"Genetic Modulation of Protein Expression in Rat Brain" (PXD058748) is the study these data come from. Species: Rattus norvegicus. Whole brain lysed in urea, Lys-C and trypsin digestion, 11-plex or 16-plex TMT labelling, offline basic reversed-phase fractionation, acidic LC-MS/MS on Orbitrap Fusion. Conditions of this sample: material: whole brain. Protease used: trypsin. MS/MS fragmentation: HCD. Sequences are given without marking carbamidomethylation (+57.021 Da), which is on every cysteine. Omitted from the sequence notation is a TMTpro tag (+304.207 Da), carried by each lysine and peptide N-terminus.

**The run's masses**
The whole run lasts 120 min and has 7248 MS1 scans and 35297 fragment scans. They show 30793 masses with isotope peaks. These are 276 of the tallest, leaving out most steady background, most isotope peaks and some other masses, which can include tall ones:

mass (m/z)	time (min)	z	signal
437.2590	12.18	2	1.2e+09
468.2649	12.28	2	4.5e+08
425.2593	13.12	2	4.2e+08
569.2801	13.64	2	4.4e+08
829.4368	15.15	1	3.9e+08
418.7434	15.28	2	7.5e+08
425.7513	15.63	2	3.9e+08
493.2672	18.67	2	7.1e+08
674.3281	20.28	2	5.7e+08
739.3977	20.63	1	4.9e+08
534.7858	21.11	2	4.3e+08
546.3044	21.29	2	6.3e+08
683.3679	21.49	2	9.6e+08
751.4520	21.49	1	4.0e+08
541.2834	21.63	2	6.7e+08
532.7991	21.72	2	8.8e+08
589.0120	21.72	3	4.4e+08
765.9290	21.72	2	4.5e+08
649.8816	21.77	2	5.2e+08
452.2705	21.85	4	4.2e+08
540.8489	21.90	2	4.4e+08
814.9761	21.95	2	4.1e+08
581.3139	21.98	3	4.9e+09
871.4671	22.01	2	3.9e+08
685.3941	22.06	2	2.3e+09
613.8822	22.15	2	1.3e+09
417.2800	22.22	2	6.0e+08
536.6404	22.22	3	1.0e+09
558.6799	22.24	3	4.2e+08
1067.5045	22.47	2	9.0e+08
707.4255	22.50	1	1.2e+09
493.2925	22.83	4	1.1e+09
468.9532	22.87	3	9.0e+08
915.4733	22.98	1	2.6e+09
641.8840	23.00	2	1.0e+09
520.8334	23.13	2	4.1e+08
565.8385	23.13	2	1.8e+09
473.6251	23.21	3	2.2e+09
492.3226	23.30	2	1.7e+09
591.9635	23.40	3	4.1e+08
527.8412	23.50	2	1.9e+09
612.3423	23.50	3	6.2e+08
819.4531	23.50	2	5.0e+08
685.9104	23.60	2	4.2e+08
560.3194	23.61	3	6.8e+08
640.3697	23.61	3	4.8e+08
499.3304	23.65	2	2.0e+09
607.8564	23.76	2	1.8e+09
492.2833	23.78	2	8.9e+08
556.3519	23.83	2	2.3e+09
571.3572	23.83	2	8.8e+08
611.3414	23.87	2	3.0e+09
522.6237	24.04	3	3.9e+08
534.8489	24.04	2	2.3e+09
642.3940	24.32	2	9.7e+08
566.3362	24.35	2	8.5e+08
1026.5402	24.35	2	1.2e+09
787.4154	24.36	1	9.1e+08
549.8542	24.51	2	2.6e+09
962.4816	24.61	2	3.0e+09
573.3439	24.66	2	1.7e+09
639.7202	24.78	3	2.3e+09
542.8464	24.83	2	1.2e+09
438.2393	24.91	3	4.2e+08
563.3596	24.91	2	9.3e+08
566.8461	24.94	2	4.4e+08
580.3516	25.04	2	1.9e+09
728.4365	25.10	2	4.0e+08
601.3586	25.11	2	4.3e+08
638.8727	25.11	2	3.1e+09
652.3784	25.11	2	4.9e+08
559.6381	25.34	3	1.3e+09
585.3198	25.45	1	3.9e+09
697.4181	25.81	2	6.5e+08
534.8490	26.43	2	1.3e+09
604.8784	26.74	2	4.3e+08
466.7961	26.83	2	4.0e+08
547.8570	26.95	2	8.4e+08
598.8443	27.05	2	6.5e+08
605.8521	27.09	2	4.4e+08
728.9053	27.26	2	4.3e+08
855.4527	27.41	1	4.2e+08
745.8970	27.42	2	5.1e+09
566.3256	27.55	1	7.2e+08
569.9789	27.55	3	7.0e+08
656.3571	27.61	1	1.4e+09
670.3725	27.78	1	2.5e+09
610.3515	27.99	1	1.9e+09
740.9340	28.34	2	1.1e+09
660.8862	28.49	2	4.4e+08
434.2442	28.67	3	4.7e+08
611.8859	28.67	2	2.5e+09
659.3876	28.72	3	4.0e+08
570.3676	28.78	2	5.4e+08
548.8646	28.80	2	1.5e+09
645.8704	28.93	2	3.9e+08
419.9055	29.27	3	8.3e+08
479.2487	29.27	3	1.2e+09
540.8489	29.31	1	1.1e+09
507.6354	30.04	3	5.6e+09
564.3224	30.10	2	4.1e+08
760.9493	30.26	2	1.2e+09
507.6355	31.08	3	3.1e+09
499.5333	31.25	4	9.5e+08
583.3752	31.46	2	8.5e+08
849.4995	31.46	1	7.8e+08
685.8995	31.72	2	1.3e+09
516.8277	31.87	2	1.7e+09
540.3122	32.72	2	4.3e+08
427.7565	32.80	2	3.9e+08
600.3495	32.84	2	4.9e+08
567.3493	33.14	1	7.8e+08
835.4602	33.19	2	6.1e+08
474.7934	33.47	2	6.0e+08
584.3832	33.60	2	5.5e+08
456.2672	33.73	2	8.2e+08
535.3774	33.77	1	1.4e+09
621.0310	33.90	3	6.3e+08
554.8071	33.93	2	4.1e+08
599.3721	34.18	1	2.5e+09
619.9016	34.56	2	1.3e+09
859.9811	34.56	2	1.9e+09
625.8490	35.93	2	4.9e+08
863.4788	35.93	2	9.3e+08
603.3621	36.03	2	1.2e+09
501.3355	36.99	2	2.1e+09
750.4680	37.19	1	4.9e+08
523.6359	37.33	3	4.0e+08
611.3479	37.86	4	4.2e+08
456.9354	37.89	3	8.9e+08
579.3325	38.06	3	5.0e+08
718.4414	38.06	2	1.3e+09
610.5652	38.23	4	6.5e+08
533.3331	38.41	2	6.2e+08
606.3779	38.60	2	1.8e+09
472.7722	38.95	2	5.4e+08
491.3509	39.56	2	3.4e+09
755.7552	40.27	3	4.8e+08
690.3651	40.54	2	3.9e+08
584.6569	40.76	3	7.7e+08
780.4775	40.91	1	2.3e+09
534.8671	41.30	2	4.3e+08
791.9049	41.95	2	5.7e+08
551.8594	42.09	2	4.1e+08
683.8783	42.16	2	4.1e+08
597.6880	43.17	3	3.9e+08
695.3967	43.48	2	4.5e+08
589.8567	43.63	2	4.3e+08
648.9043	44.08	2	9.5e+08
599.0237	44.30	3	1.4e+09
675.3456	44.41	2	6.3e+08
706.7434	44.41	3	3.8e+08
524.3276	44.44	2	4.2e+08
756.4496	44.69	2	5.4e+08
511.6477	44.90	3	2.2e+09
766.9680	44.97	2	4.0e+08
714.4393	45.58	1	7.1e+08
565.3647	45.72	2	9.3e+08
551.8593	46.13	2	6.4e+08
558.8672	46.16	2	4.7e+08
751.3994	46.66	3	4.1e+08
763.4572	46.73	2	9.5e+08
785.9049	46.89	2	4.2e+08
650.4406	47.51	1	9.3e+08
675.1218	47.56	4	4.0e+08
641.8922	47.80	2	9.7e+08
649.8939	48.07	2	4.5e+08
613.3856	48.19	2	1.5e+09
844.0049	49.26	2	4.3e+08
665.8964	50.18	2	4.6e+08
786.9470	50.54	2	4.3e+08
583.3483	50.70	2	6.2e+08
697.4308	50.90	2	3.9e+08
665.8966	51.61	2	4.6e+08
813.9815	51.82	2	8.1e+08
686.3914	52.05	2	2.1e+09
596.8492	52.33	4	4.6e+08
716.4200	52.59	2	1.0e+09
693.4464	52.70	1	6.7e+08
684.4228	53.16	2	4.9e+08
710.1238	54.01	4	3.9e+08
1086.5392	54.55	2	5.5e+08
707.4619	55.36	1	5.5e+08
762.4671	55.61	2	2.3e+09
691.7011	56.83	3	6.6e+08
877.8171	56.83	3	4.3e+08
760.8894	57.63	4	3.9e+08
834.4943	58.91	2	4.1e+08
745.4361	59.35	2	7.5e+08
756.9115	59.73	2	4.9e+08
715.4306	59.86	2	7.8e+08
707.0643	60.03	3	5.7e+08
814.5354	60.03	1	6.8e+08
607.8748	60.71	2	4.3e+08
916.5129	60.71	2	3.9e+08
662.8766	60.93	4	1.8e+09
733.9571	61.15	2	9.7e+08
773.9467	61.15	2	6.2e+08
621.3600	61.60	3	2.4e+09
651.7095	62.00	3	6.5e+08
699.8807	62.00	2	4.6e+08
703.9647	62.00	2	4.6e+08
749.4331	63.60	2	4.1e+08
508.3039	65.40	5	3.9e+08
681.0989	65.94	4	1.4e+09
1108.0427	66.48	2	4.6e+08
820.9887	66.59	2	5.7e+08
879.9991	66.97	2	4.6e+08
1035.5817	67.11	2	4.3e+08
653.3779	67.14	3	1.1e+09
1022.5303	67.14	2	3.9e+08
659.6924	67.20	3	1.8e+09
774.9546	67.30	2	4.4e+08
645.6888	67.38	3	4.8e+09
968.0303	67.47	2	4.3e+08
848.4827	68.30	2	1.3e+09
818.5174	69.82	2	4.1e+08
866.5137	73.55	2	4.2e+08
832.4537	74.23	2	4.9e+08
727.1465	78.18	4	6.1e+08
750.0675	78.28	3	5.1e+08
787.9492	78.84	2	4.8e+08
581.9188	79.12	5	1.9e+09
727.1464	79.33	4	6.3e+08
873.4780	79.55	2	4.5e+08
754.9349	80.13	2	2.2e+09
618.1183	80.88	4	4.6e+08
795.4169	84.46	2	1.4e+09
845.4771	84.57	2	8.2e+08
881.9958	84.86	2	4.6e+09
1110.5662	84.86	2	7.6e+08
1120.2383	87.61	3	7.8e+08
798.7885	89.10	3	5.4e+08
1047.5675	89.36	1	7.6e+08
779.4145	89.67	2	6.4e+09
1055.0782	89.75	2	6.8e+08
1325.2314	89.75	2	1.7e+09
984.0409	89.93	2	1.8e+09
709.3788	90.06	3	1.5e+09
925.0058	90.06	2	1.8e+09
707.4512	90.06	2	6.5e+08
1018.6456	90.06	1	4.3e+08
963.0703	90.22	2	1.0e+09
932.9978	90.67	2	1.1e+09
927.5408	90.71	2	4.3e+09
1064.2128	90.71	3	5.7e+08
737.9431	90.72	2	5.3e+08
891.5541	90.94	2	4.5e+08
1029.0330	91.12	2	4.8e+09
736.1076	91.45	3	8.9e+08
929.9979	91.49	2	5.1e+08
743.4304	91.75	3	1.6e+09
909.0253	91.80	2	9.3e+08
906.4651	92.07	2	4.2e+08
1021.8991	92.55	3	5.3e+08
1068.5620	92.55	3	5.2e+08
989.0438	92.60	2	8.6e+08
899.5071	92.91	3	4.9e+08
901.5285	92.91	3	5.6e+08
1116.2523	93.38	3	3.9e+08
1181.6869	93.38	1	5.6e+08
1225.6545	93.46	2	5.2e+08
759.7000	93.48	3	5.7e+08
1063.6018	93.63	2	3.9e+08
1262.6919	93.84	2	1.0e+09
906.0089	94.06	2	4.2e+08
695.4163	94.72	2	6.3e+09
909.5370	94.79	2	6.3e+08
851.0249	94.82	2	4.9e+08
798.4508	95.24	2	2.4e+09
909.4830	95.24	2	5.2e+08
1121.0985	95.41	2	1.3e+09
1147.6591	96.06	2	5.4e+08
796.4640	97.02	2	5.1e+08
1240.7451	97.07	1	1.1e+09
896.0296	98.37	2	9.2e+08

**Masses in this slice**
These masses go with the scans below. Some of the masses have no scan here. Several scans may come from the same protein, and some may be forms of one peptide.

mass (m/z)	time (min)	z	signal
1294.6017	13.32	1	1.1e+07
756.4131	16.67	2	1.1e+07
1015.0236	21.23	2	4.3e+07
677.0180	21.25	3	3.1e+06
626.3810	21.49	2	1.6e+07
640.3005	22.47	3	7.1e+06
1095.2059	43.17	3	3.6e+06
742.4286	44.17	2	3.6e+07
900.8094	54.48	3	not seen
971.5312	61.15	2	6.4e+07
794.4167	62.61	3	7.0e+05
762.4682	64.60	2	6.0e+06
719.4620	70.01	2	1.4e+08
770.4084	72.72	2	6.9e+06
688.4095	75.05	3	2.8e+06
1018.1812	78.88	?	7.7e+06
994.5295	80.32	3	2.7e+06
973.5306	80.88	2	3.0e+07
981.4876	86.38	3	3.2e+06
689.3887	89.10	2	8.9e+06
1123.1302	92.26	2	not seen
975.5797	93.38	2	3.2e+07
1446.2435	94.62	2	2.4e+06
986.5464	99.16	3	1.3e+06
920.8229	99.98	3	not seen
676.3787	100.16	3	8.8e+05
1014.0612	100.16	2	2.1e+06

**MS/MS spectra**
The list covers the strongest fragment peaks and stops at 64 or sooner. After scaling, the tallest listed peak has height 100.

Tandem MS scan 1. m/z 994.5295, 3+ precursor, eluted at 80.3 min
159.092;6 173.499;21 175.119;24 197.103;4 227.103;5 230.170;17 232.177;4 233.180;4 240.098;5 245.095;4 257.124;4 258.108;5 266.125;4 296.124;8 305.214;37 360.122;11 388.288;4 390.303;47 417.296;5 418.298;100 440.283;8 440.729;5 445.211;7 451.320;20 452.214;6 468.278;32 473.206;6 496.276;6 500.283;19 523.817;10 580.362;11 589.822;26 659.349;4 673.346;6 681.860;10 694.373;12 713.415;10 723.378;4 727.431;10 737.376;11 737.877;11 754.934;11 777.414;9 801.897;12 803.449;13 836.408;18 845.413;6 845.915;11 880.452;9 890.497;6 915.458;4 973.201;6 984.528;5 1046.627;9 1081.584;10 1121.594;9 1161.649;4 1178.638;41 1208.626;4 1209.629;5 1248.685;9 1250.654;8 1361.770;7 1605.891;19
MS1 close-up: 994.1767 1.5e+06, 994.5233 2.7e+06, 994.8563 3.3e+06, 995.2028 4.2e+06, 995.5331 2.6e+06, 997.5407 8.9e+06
Fragment assignments:
y1 175.119
y4 500.283
y6 1046.627
y6(2+) 523.817
y7 1161.649
y8 1248.685
y9 1361.770
y11 1605.891
y11(2+) 803.449
b1 418.298
b4 777.414
b5 890.497
b4-CH4SO 713.415
a1 390.303
precursor-CH4SO(3+) 973.201
internal PM(ox)D 360.122
internal PM(ox)DI 473.206
cleaved tag 305.214
Top hit: IPM(ox)DITEQQPFLSDNKPLDR 99%

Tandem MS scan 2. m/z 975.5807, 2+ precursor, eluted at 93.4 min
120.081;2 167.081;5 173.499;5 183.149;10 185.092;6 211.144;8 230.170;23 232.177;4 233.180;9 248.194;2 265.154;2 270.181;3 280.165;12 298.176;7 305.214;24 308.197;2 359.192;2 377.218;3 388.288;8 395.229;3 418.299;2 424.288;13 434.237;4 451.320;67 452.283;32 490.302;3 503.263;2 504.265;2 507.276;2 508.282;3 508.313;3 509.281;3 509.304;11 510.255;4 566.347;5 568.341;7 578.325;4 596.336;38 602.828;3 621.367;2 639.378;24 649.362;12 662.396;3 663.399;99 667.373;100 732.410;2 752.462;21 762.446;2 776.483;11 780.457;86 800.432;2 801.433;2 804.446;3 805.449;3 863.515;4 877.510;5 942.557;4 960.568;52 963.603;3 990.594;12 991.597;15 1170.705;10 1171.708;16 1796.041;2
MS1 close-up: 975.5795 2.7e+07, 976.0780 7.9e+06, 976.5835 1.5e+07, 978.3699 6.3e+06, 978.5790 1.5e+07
Fragment assignments:
y1 451.320
y2 566.347
y3 663.399
y4 776.483
y5 863.515
y6 960.568
y8 1170.705
b1 452.283
b2 509.304
b3 596.336
b4 667.373
b5 780.457
b6 877.510
b7 990.594
y6-H2O 942.557
b3-H2O 578.325
b4-H2O 649.362
b5-H2O 762.446
a1 424.288
a3 568.341
a4 639.378
a5 752.462
internal PS-H2O 167.081
internal IP-CO 183.149
internal PS 185.092
internal IP 211.144
internal IPS-H2O 280.165
internal IPS 298.176
internal PIP 308.197
internal PIPS 395.229
internal PIPSL 508.313
internal PSLPD 510.255
immonium F 120.081
cleaved tag 305.214
b7 M+1 991.597
Top hit: FGSAIPIPSLPDK 99%

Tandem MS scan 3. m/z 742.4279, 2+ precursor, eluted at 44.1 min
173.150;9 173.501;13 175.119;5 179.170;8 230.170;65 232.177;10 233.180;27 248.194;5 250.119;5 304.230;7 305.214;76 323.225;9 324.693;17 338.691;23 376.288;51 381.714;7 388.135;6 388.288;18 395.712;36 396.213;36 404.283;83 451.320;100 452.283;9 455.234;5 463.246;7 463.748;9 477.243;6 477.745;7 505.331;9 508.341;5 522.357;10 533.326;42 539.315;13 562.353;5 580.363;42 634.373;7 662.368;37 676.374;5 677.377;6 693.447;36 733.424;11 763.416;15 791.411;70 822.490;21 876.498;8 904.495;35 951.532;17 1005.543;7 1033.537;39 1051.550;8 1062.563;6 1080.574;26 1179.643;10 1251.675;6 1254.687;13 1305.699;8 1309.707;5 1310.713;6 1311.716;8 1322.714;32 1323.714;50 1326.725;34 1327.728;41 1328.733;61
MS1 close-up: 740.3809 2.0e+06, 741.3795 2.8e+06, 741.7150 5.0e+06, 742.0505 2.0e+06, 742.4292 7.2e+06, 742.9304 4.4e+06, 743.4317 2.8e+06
Fragment assignments:
y1 451.320
y2 580.363
y3 693.447
y4 822.490
y5 951.532
y6 1080.574
b1 404.283
b2 533.326
b3 662.368
b4 791.411
b5 904.495
b6 1033.537
y2-H2O 562.353
y6-H2O 1062.563
a1 376.288
a2 505.331
a3 634.373
a4 763.416
a5 876.498
a6 1005.543
precursor-H2O(2+) 733.424
internal EEE 388.135
cleaved tag 305.214
Top hit: VEEELEK 98%

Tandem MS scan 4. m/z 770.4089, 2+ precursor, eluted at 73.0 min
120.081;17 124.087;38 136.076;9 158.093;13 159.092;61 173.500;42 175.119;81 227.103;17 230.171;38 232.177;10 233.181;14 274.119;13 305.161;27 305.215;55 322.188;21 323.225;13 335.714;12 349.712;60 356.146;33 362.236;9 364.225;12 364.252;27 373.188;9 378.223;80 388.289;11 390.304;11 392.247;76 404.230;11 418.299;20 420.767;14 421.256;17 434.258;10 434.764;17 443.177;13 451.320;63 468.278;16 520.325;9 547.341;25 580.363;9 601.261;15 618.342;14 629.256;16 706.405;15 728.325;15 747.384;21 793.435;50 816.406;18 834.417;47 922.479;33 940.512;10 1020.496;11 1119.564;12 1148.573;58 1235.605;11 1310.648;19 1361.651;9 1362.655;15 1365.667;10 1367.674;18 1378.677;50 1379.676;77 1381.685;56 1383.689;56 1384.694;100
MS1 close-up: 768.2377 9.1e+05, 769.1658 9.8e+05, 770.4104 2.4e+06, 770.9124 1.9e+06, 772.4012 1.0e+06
Fragment assignments:
y1 175.119
y2 322.188
y3 421.256
y4 520.325
y5 706.405
y6 793.435
y7 922.479
y9 1148.573
b1 392.247
b3 618.342
b4 747.384
b5 834.417
b6 1020.496
b7 1119.564
y1-NH3 158.093
y2-NH3 305.161
y3-NH3 404.230
b5-H2O 816.406
a1 364.252
internal PEE 356.146
internal SWV 373.188
internal PEES 443.177
internal PEESW 629.256
internal PEESWV 728.325
immonium F 120.081
immonium W 159.092
cleaved tag 305.215
Top hit: SPEESWVVFR 99%

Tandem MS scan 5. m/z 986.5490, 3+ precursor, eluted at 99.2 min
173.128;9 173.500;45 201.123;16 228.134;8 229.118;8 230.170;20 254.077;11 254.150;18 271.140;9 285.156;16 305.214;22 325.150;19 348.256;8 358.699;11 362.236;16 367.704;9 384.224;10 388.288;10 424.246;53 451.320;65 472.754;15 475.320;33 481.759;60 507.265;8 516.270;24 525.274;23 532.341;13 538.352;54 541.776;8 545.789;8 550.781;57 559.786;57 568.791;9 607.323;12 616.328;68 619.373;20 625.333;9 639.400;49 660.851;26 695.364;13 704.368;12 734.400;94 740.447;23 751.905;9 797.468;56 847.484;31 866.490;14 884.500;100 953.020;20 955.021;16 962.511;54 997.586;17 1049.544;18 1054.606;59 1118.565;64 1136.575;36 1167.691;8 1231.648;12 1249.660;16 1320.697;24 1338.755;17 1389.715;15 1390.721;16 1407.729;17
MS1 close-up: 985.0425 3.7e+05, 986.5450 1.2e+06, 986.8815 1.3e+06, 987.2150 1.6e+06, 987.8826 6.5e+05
Fragment assignments:
y1 451.320
y2 538.352
y3 639.400
y4 740.447
y5 797.468
y6 884.500
y7 997.586
y8 1054.606
y9 1167.691
y11 1338.755
b1 362.236
b2 475.320
b3 532.341
b4 619.373
b5 734.400
b6 847.484
b7 962.511
b8 1049.544
b9 1136.575
b10 1249.660
b11 1320.697
b12 1407.729
y6-H2O 866.490
b9-H2O 1118.565
b10-H2O 1231.648
b12-H2O 1389.715
internal SL-CO 173.128
internal SL 201.123
internal NL 228.134
internal DL 229.118
internal VGN 271.140
internal GNL 285.156
internal LVGN 384.224
cleaved tag 305.214
b12-H2O M+1 1390.721
Top hit: GLGSDLDSSLASLVGNLGISGTTSK 99%

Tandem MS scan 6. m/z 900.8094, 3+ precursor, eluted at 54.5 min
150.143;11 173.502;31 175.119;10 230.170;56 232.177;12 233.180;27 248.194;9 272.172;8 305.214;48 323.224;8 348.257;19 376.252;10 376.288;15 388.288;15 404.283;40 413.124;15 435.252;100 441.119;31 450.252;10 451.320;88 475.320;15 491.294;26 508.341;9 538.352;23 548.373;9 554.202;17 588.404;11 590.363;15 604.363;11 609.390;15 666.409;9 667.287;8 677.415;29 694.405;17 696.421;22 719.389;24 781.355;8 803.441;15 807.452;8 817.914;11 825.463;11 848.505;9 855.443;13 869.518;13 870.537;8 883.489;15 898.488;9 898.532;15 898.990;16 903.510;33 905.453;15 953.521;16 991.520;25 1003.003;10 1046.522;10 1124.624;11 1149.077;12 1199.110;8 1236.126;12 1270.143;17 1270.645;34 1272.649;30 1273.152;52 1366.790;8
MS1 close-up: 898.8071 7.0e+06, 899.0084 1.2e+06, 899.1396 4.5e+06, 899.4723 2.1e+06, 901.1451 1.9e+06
Fragment assignments:
y1 451.320
y2 538.352
y3 609.390
y4 696.421
y5 825.463
y6 953.521
y13(2+) 898.488
y15(2+) 991.520
y18(2+) 1149.077
b1 404.283
b2 475.320
b3 604.363
b4 719.389
b6 905.453
b12(2+) 817.914
b15(2+) 1003.003
b16(2+) 1046.522
y5-H2O 807.452
a1 376.288
cleaved tag 305.214
y13(2+) M+1 898.990
Top hit: VAEDGETREETLLQESASK 99%

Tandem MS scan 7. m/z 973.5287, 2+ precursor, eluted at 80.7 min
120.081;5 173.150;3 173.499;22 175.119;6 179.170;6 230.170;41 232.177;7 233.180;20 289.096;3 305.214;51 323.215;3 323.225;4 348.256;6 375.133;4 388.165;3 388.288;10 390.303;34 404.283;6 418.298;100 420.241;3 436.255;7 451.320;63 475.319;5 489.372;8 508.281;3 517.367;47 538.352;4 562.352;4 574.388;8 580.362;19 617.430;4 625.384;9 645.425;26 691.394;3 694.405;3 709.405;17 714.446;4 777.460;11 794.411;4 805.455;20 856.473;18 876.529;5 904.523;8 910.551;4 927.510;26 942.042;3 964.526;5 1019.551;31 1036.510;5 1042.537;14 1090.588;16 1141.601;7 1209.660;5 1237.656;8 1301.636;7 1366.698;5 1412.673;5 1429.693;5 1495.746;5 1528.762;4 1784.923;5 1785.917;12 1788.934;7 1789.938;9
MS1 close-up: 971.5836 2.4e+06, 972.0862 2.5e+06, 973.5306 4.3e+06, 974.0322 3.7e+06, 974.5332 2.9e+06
Fragment assignments:
y1 451.320
y2 580.362
y3 709.405
y4 856.473
y5 927.510
y6 1042.537
y7 1141.601
y8 1301.636
y9 1429.693
y10 1528.762
b1 418.298
b2 517.367
b3 645.425
b4 805.455
b5 904.523
b6 1019.551
b7 1090.588
b8 1237.656
b9 1366.698
b10 1495.746
y2-H2O 562.352
y3-H2O 691.394
y9-NH3 1412.673
a1 390.303
a2 489.372
a3 617.430
a4 777.460
a5 876.529
a8 1209.660
precursor-H2O(2+) 964.526
internal QC 289.096
internal CVD 375.133
internal VQC 388.165
immonium F 120.081
cleaved tag 305.214
Top hit: LVQCVDAFEEK 99%

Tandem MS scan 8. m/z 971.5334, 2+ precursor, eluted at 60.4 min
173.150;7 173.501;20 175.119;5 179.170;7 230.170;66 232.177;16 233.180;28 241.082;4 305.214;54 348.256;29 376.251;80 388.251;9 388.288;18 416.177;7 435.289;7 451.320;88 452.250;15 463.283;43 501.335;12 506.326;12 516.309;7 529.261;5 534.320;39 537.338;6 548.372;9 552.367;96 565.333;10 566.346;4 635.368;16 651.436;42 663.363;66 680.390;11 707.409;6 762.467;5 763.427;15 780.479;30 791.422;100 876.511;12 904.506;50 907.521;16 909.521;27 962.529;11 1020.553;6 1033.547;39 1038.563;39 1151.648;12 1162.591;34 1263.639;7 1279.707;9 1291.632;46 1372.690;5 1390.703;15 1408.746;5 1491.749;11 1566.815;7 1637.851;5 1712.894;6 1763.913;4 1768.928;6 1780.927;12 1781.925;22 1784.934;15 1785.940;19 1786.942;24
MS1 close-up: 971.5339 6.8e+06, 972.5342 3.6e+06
Fragment assignments:
y1 451.320
y2 552.367
y3 651.436
y4 780.479
y5 909.521
y6 1038.563
y7 1151.648
y8 1279.707
y9 1408.746
y11 1566.815
b1 376.251
b2 463.283
b3 534.320
b4 663.363
b5 791.422
b6 904.506
b7 1033.547
b8 1162.591
b9 1291.632
b10 1390.703
b11 1491.749
y4-H2O 762.467
y6-H2O 1020.553
b3-H2O 516.309
b10-H2O 1372.690
a1 348.256
a2 435.289
a3 506.326
a4 635.368
a5 763.427
a6 876.511
a9 1263.639
precursor-H2O(2+) 962.529
internal SAEQ 416.177
cleaved tag 305.214
Top hit: ASAEQIEEEVTK 99%

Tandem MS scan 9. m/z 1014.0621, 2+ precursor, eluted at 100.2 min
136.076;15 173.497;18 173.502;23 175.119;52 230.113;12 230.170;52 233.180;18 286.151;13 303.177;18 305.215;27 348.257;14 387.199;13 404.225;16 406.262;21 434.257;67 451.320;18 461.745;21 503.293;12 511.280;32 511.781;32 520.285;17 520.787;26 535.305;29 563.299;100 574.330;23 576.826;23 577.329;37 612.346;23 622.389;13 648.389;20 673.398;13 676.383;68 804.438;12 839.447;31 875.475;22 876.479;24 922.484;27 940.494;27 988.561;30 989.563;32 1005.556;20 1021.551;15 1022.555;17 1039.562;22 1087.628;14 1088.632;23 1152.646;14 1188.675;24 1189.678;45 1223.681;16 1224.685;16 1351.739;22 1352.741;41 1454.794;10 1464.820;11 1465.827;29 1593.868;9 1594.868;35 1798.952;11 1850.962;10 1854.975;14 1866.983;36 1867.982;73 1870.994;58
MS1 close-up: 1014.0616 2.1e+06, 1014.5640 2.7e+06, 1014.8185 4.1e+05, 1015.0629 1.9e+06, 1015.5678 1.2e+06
Fragment assignments:
y1 175.119
y2 303.177
y3 404.225
y4 503.293
y5 574.330
y6 673.398
y7 804.438
y8 875.475
y9 988.561
y10 1087.628
y11 1188.675
y12 1351.739
y13 1464.820
y14 1593.868
b1 434.257
b2 563.299
b3 676.383
b4 839.447
b5 940.494
b6 1039.562
b7 1152.646
b8 1223.681
y2-NH3 286.151
y3-NH3 387.199
b5-H2O 922.484
b6-H2O 1021.551
a1 406.262
a2 535.305
a3 648.389
precursor-NH3(2+) 1005.556
internal TQ 230.113
immonium Y 136.076
cleaved tag 305.215
y8 M+1 876.479
y9 M+1 989.563
b6-H2O M+1 1022.555
b8 M+1 1224.685
Top hit: EELYTVLAMVAVTQR 99%

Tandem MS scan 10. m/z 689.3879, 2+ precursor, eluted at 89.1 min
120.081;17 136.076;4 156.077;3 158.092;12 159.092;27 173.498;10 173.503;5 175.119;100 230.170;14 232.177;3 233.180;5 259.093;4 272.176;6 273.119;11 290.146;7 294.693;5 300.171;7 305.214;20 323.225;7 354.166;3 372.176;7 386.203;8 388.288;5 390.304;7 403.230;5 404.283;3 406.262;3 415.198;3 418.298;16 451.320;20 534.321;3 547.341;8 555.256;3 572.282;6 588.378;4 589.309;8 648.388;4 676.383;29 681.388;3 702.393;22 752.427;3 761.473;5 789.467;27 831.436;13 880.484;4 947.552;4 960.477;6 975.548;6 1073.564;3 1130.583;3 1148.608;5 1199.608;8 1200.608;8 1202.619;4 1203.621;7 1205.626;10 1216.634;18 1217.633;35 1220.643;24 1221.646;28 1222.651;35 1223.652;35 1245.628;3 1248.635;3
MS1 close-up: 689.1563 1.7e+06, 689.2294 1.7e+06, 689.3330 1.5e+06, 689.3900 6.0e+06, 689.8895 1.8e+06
Fragment assignments:
y1 175.119
y2 290.146
y3 403.230
y4 589.309
y5 702.393
y6 831.436
y7 960.477
b1 418.298
b2 547.341
b3 676.383
b4 789.467
b5 975.548
y1-NH3 158.092
y2-NH3 273.119
y3-NH3 386.203
y4-NH3 572.282
a1 390.304
a3 648.388
a4 761.473
a5 947.552
internal EE 259.093
internal LW-CO 272.176
internal LW 300.171
internal EEL-H2O 354.166
internal EEL 372.176
internal WLD 415.198
immonium W 159.092
cleaved tag 305.214
Top hit: LEELWLDR 99%

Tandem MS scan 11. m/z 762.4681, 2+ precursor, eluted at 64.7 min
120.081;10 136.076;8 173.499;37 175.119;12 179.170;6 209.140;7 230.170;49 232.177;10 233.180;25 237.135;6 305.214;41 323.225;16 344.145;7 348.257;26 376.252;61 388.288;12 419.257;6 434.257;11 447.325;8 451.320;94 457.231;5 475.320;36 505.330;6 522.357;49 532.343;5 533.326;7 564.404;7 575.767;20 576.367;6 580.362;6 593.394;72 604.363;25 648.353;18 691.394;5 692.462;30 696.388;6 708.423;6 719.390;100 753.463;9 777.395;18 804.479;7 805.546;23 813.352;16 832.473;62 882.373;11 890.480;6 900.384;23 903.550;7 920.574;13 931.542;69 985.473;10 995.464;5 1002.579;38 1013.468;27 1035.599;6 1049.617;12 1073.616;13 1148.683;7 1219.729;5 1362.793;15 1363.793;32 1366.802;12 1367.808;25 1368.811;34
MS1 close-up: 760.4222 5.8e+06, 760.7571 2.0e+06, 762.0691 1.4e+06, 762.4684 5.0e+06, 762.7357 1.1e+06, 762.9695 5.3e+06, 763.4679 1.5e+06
Fragment assignments:
y1 451.320
y2 564.404
y3 692.462
y4 805.546
y5 920.574
y6 1035.599
y7 1148.683
b1 376.252
b3 604.363
b4 719.390
b5 832.473
b7 1073.616
y5-NH3 903.550
a1 348.257
a3 576.367
a4 691.394
a5 804.479
precursor-H2O(2+) 753.463
internal LDD 344.145
internal LDDI 457.231
cleaved tag 305.214
Top hit: ALDDIQIK 99%

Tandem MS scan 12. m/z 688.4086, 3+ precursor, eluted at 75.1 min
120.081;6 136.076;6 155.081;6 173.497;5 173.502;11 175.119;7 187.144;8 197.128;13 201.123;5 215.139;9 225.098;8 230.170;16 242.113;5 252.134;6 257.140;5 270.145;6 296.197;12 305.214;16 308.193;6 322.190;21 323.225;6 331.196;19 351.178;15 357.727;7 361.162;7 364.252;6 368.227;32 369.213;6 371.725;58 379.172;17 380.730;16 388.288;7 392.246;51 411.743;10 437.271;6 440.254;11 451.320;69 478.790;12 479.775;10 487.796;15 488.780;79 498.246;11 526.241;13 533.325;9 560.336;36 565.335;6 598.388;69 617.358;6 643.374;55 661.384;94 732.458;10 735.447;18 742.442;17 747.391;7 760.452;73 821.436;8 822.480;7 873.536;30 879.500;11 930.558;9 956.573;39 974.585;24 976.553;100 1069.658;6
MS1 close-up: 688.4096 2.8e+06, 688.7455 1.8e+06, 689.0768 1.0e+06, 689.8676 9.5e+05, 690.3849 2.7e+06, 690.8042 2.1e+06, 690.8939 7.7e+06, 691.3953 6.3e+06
Fragment assignments:
y1 451.320
y2 598.388
y3 735.447
y3(2+) 368.227
y4 822.480
y4(2+) 411.743
y5 879.500
y5(2+) 440.254
y6 976.553
y6(2+) 488.780
b1 392.246
b3 560.336
b4 661.384
b5 760.452
b6 873.536
b7 974.585
y6-H2O(2+) 479.775
b4-H2O 643.374
b5-H2O 742.442
b7-H2O 956.573
b8-H2O 1069.658
a1 364.252
a5 732.458
internal PG 155.081
internal LT-CO 187.144
internal LT-H2O 197.128
internal TV 201.123
internal LT 215.139
internal SH 225.098
internal PGS 242.113
internal PAT-H2O 252.134
internal PAT 270.145
internal PATV 369.213
internal PGSH 379.172
internal PGSHF 526.241
immonium F 120.081
cleaved tag 305.214
Top hit: SPATVLTIPGSHFK 99%

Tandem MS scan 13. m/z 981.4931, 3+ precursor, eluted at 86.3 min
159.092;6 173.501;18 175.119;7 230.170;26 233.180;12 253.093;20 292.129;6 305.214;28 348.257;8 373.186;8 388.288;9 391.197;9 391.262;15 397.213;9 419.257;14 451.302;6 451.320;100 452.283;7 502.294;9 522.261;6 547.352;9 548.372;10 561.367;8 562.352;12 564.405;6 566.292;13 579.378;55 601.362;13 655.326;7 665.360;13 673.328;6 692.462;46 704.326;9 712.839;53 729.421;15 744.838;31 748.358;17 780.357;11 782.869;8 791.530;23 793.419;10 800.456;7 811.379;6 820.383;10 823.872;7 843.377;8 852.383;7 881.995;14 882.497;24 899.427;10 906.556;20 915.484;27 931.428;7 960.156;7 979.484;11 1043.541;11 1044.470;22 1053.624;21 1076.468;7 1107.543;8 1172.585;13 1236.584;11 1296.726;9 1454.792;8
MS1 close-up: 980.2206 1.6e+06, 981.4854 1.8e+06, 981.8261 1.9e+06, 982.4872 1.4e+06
Fragment assignments:
y1 451.320
y2 579.378
y3 692.462
y4 791.530
y5 906.556
y6 1053.624
y8 1296.726
y10 1454.792
b1 419.257
b2 566.292
b3 665.360
b4 793.419
b6 979.484
b7 1107.543
b8 1236.584
b10(2+) 744.838
b11(2+) 780.357
b12(2+) 823.872
b13(2+) 852.383
b16(2+) 1076.468
y2-H2O 561.367
y2-NH3 562.352
b2-CH4SO 502.294
b3-CH4SO 601.362
b4-CH4SO 729.421
b5-CH4SO 800.456
b6-CH4SO 915.484
b7-CH4SO 1043.541
b8-CH4SO 1172.585
b13-H2O(2+) 843.377
a1 391.262
precursor-CH4SO(3+) 960.156
internal HD 253.093
immonium W 159.092
cleaved tag 305.214
Top hit: NM(ox)VQADQEHDASGWFDVLQK 99%

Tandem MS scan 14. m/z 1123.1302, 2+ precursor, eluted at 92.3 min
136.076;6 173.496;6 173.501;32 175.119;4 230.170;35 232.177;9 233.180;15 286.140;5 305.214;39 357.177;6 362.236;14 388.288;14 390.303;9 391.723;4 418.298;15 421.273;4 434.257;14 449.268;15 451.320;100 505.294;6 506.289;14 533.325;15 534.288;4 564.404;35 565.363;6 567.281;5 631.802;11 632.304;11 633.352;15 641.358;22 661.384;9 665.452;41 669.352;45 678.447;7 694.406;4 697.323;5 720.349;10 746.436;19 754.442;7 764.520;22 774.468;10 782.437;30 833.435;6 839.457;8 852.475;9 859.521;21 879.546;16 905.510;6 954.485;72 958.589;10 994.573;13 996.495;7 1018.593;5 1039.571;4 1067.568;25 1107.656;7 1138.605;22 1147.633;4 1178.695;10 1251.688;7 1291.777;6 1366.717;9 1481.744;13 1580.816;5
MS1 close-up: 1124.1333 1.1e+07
Fragment assignments:
y1 451.320
y2 564.404
y3 665.452
y4 764.520
y5 879.546
y6 994.573
y7 1107.656
y8 1178.695
y9 1291.777
b1 362.236
b2 449.268
b3 506.289
b4 669.352
b5 782.437
b6 839.457
b7 954.485
b8 1067.568
b9 1138.605
b10 1251.688
b11 1366.717
b12 1481.744
b13 1580.816
a2 421.273
a4 641.358
a5 754.442
a8 1039.571
internal LGD 286.140
internal GDIA 357.177
immonium Y 136.076
cleaved tag 305.214
Top hit: GSGYLGDIAIDDVTLK 99%
Likely interfering peptide: IDQLMIEMDGTENK (2+), giving b2 533.325, y2 565.363, b3 661.384, y3 694.406, b4 774.468, y5 852.475, b5 905.510, b6 1018.593, b7 1147.633

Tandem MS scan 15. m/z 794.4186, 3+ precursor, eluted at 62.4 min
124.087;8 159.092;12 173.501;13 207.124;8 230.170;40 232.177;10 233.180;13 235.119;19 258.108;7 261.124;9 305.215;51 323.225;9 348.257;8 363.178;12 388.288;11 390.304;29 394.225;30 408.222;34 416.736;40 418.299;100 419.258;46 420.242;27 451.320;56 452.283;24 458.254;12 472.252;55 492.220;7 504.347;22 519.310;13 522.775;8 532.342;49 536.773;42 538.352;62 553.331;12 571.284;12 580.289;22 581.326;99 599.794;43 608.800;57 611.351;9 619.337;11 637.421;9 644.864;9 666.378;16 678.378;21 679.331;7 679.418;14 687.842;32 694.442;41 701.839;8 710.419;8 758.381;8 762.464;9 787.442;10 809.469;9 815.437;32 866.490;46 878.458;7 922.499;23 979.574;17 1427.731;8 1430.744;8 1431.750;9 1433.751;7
Fragment assignments:
y1 451.320
y2 538.352
y3 637.421
y4 694.442
y5 809.469
y6 866.490
y7 979.574
b1 452.283
b2 581.326
b3 678.378
b4 815.437
b4(2+) 408.222
b5(2+) 472.252
b6(2+) 536.773
b7(2+) 580.289
b8(2+) 608.800
b9(2+) 701.839
b10(2+) 758.381
b7-H2O(2+) 571.284
b8-H2O(2+) 599.794
a2 553.331
a4 787.442
internal PH-CO 207.124
internal PH 235.119
internal QE 258.108
internal PHQ 363.178
internal EPHQ 492.220
immonium W 159.092
cleaved tag 305.215
Top hit: FEPHQESGWLGDGVSK 99%

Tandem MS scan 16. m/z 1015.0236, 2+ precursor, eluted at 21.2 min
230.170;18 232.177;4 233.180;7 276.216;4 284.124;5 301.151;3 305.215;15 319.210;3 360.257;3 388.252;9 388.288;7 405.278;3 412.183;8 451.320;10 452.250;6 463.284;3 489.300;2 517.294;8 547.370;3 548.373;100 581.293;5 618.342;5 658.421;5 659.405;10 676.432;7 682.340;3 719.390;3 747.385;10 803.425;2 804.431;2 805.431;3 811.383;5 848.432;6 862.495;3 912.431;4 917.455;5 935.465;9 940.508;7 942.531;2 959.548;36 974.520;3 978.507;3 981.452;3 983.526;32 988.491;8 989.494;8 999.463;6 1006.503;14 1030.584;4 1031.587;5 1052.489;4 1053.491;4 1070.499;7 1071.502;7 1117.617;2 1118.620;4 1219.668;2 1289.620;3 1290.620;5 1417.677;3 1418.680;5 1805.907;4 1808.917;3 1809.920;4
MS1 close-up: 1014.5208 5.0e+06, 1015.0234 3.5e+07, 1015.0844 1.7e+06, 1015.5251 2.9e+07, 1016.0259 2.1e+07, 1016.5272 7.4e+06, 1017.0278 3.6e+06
Fragment assignments:
y1 451.320
y2 548.373
y3 676.432
y5 862.495
y6 959.548
y7 1030.584
y8 1117.617
b1 452.250
b2 581.293
b3 682.340
b4 811.383
b5 912.431
b6 999.463
b7 1070.499
y3-H2O 658.421
y3-NH3 659.405
b2-CH4SO 517.294
b3-CH4SO 618.342
b4-CH4SO 747.385
b5-CH4SO 848.432
b6-CH4SO 935.465
b6-H2O 981.452
b7-H2O 1052.489
b10-CH4SO 1289.620
b11-CH4SO 1417.677
precursor-NH3(2+) 1006.503
internal PGE 284.124
internal PGEQ 412.183
cleaved tag 305.215
y7 M+1 1031.587
b7-H2O M+1 1053.491
b7 M+1 1071.502
b10-CH4SO M+1 1290.620
Top hit: M(ox)ETETSAPGEQPK 99%

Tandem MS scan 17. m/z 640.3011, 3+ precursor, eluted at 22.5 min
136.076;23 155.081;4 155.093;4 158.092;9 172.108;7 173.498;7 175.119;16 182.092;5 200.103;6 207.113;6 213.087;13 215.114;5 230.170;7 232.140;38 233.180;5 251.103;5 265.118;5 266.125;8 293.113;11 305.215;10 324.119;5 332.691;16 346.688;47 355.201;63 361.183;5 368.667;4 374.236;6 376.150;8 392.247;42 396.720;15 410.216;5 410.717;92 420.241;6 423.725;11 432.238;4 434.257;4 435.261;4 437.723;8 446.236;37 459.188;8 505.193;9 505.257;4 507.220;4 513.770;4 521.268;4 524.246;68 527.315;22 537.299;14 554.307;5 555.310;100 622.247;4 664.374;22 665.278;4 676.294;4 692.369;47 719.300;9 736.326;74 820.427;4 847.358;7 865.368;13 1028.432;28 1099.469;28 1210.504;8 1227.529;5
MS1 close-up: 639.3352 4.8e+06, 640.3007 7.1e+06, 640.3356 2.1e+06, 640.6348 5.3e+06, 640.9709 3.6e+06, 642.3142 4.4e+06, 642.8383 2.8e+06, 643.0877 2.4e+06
Fragment assignments:
y1 175.119
y2 232.140
y3 361.183
y4 524.246
y6 736.326
y6(2+) 368.667
y7 865.368
y8 1028.432
y9 1099.469
y10 1227.529
b1 392.247
b2 555.310
b3 692.369
b3(2+) 346.688
b4 820.427
b4(2+) 410.717
b5(2+) 446.236
y1-NH3 158.092
y2-NH3 215.114
y4-NH3 507.220
y5-NH3 622.247
y6-NH3 719.300
y7-H2O 847.358
y10-NH3 1210.504
b2-H2O 537.299
b5-NH3(2+) 437.723
a2 527.315
a3 664.374
internal QA-CO 172.108
internal QA 200.103
internal PD 213.087
internal YE-CO 265.118
internal HQ 266.125
internal YE 293.113
internal PDY 376.150
internal YEPD 505.193
immonium Y 136.076
cleaved tag 305.215
Top hit: SYHQAYEPDYEGR 99%

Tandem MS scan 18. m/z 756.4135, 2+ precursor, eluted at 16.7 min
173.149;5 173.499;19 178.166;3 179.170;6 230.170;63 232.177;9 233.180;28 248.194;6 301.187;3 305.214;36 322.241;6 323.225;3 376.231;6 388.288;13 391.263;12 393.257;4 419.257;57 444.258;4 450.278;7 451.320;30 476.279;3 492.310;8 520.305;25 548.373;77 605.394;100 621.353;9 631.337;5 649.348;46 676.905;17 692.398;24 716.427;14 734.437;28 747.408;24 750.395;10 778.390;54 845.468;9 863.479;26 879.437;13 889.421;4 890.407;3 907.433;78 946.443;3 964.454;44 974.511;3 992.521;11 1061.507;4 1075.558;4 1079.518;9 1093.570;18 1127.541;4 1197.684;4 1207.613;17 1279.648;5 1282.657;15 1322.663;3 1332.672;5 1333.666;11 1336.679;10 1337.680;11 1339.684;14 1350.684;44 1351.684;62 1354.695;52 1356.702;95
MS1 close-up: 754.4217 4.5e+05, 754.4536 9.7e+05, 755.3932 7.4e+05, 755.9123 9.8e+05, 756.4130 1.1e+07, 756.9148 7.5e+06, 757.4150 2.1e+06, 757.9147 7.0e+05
Fragment assignments:
y1 451.320
y2 548.373
y3 605.394
y4 734.437
y5 863.479
y6 992.521
y7 1093.570
b1 419.257
b2 520.305
b3 649.348
b4 778.390
b5 907.433
b6 964.454
b7 1061.507
y4-H2O 716.427
y5-H2O 845.468
y6-H2O 974.511
y7-H2O 1075.558
b3-H2O 631.337
b5-H2O 889.421
b5-NH3 890.407
b6-H2O 946.443
a1 391.263
a2 492.310
a3 621.353
a4 750.395
a5 879.437
precursor-H2O(2+) 747.408
cleaved tag 305.214
Top hit: NTEEEGPK 99%

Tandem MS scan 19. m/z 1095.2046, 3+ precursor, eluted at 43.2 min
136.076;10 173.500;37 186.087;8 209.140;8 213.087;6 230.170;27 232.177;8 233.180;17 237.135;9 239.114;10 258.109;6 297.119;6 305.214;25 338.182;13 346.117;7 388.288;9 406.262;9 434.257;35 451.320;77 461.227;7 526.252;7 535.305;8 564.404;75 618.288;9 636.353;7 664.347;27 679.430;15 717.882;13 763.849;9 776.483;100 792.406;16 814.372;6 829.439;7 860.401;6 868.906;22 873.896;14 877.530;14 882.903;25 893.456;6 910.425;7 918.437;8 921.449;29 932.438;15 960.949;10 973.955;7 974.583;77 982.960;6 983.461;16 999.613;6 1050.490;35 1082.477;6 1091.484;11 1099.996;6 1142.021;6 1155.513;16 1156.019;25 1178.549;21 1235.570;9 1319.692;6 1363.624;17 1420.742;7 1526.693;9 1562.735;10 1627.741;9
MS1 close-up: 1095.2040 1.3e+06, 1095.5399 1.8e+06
Fragment assignments:
y1 451.320
y2 564.404
y3 679.430
y4 776.483
y5 877.530
y6 974.583
y9 1319.692
y10 1420.742
b1 434.257
b2 535.305
b3 664.347
b4 792.406
b5 921.449
b6 1050.490
b7 1178.549
b8 1235.570
b9 1363.624
b10 1526.693
b11 1627.741
b12(2+) 882.903
b13(2+) 932.438
b14(2+) 982.960
b16(2+) 1091.484
b17(2+) 1155.513
b12-H2O(2+) 873.896
b14-H2O(2+) 973.955
b16-H2O(2+) 1082.477
a1 406.262
a3 636.353
a5 893.456
internal QG 186.087
internal HV-CO 209.140
internal PD 213.087
internal HV 237.135
internal TH 239.114
internal EQ 258.109
internal THV 338.182
internal CGQ 346.117
immonium Y 136.076
cleaved tag 305.214
b17(2+) M+1 1156.019
Top hit: ETEQEEQGQYTHVTCGQPTPDLK 99%

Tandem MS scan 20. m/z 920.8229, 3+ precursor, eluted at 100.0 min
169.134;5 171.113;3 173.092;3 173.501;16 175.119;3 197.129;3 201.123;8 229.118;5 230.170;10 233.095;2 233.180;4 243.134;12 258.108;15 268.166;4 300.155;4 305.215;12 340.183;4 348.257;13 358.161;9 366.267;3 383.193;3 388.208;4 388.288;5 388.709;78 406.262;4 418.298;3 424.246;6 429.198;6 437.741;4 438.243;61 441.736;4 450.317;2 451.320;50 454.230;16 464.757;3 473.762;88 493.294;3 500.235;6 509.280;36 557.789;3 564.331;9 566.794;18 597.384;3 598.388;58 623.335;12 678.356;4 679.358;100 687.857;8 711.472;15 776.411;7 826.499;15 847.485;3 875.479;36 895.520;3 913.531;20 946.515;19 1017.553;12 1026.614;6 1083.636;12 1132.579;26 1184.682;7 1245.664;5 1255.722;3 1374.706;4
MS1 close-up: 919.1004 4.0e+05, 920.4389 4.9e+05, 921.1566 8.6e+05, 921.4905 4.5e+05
Fragment assignments:
y1 451.320
y2 598.388
y3 711.472
y4 826.499
y5 913.531
y6 1026.614
y7 1083.636
y8 1184.682
y9 1255.722
b1 406.262
b2 493.294
b3 564.331
b4 679.358
b5 776.411
b6 875.479
b7 946.515
b8 1017.553
b9 1132.579
b10 1245.664
b11 1374.706
y5-H2O 895.520
a6 847.485
internal PV-CO 169.134
internal VA 171.113
internal AT 173.092
internal PV 197.129
internal LS 201.123
internal DL 229.118
internal LE 243.134
internal AAD 258.108
internal PVA 268.166
internal ADL 300.155
internal DLE 358.161
internal ADPV 383.193
internal ADLE 429.198
internal PVAAD 454.230
cleaved tag 305.215
Top hit: TSADPVAADLEMATGLSDIFK 99%

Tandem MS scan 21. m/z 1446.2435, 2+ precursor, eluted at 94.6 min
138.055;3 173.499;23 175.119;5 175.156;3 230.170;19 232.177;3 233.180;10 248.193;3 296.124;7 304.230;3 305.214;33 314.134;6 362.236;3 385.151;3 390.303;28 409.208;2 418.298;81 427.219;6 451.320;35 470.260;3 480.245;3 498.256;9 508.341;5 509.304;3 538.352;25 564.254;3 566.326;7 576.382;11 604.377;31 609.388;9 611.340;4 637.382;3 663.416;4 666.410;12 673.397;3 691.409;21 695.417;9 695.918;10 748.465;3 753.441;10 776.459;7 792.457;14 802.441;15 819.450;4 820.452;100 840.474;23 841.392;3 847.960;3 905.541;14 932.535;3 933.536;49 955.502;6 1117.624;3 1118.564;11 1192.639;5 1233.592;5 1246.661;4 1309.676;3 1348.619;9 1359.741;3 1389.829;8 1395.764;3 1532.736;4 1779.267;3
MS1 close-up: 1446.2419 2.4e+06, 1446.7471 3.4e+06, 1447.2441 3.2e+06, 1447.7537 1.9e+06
Fragment assignments:
y1 451.320
y2 538.352
y3 609.388
y4 666.410
y5 753.441
y6 840.474
y7 955.502
y8 1118.564
y9 1233.592
y10 1348.619
y12 1532.736
b1 418.298
b2 604.377
b3 691.409
b4 820.452
b5 933.536
b7 1117.624
b8 1246.661
b9 1359.741
b3-H2O 673.397
b4-H2O 802.441
a1 390.303
a2 576.382
a3 663.416
a4 792.457
a5 905.541
internal PSE-H2O 296.124
internal PSE 314.134
internal SEIP 427.219
internal PSEIA 498.256
internal PSEIAI 611.340
cleaved tag 305.214
Top hit: LWSEIPSEIAIDDYDSSGASK 99%

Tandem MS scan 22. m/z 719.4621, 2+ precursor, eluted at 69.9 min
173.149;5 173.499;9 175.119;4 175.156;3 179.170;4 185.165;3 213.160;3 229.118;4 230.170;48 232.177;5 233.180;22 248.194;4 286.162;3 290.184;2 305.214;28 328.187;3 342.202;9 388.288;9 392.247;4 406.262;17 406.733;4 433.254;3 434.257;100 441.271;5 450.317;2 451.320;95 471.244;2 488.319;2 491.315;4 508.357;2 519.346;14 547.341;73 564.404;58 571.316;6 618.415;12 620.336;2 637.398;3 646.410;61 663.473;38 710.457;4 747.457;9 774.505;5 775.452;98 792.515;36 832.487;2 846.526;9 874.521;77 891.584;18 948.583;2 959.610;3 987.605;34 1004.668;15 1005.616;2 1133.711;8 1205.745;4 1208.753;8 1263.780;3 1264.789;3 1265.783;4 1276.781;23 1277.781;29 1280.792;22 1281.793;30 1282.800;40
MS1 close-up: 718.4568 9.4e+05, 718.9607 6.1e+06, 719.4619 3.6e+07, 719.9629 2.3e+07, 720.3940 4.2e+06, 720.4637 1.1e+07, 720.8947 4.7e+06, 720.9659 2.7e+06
Fragment assignments:
y1 451.320
y2 564.404
y3 663.473
y4 792.515
y5 891.584
y6 1004.668
b1 434.257
b2 547.341
b3 646.410
b4 775.452
b5 874.521
b6 987.605
y4-H2O 774.505
a1 406.262
a2 519.346
a3 618.415
a4 747.457
a5 846.526
a6 959.610
precursor-H2O(2+) 710.457
internal LV-CO 185.165
internal LV 213.160
internal VE 229.118
internal VEV 328.187
internal LVE 342.202
internal LVEV 441.271
cleaved tag 305.214
Top hit: ELVEVIK 98%

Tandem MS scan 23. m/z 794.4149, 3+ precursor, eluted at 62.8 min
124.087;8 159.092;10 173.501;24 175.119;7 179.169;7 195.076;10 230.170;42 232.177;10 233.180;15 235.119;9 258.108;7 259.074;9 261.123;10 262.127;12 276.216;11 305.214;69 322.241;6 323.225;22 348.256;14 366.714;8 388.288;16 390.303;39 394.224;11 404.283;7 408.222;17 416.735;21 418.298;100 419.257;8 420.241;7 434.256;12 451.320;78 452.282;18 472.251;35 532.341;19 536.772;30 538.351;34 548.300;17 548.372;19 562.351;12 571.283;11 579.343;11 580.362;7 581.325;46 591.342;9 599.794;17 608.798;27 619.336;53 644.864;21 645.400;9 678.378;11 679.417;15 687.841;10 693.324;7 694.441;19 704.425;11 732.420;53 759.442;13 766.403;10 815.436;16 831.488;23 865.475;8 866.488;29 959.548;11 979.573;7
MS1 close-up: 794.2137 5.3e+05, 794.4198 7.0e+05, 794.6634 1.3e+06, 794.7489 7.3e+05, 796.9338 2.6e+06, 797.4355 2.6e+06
The same precursor as scan 15 and at about the same time. The peaks in common include that scan's b5(2+), b6(2+), b8(2+), y1, y2, y4, y6 and y7.
Fragment assignments:
y1 451.320
y2 538.351
y4 694.441
y6 866.488
y7 979.573
b1 452.282
b2 581.325
b3 678.378
b4 815.436
b4(2+) 408.222
b5(2+) 472.251
b6(2+) 536.772
b8(2+) 608.798
b7-H2O(2+) 571.283
b8-H2O(2+) 599.794
b9-NH3(2+) 693.324
immonium W 159.092
cleaved tag 305.214
Top hit: FEPHQESGWLGDGVSK 99%

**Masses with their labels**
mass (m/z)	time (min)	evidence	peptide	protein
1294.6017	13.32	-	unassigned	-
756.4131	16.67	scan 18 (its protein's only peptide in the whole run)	NTEEEGPK	Mitochondrial fission regulator (Q7TP73) (rests on one peptide)
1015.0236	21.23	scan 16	M(ox)ETETSAPGEQPK	Slc4a4
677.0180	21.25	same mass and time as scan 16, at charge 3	M(ox)ETETSAPGEQPK	Slc4a4
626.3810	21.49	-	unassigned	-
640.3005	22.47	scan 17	SYHQAYEPDYEGR	Tjp2
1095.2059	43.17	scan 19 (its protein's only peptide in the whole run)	ETEQEEQGQYTHVTCGQPTPDLK	Kcna6 (rests on one peptide)
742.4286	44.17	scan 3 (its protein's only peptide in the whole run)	VEEELEK	Sclt1 (or a close relative) (rests on one peptide)
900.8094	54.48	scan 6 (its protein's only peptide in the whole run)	VAEDGETREETLLQESASK	Bicd1 (rests on one peptide)
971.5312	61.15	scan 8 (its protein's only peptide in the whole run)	ASAEQIEEEVTK	Hars1 (rests on one peptide)
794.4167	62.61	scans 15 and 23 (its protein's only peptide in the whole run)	FEPHQESGWLGDGVSK	Mtcl1 (rests on one peptide)
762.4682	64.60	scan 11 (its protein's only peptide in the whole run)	ALDDIQIK	UDP-glucose glycoprotein glucosyltransferase 2 (A0A8I6AAP2) (rests on one peptide)
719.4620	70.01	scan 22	ELVEVIK	Itpr1
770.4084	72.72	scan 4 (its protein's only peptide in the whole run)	SPEESWVVFR	Snx16 (rests on one peptide)
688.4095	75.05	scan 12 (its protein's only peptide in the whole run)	SPATVLTIPGSHFK	Il6st (rests on one peptide)
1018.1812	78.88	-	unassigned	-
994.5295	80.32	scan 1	IPM(ox)DITEQQPFLSDNKPLDR	Slc4a4
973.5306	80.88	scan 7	LVQCVDAFEEK	Mylk
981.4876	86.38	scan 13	NM(ox)VQADQEHDASGWFDVLQK	Htt
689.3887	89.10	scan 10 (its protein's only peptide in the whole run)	LEELWLDR	Nxf1 (rests on one peptide)
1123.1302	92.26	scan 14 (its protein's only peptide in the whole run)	GSGYLGDIAIDDVTLK	Mdga1 (rests on one peptide)
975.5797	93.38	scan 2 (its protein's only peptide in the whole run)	FGSAIPIPSLPDK	Snx9 (rests on one peptide)
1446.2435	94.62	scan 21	LWSEIPSEIAIDDYDSSGASK	Itpr1
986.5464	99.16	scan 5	GLGSDLDSSLASLVGNLGISGTTSK	Snap91
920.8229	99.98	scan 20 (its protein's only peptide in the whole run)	TSADPVAADLEMATGLSDIFK	Ccdc127 (rests on one peptide)
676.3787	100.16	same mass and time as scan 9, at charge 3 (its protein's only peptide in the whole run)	EELYTVLAMVAVTQR	Synrg (rests on one peptide)
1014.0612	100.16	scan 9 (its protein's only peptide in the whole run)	EELYTVLAMVAVTQR	Synrg (rests on one peptide)

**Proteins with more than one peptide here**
- Scans 1 and 16: 2 peptides of Electrogenic sodium bicarbonate cotransporter 1 (Slc4a4, Q9JI66). These scans cover residues 857-869 and 1047-1066 of its 1079 residues.
- Scans 21 and 22: 2 peptides of Inositol 1,4,5-trisphosphate-gated calcium channel ITPR1 (Itpr1, P29994). These scans cover residues 806-826 and 2120-2126 of its 2750 residues.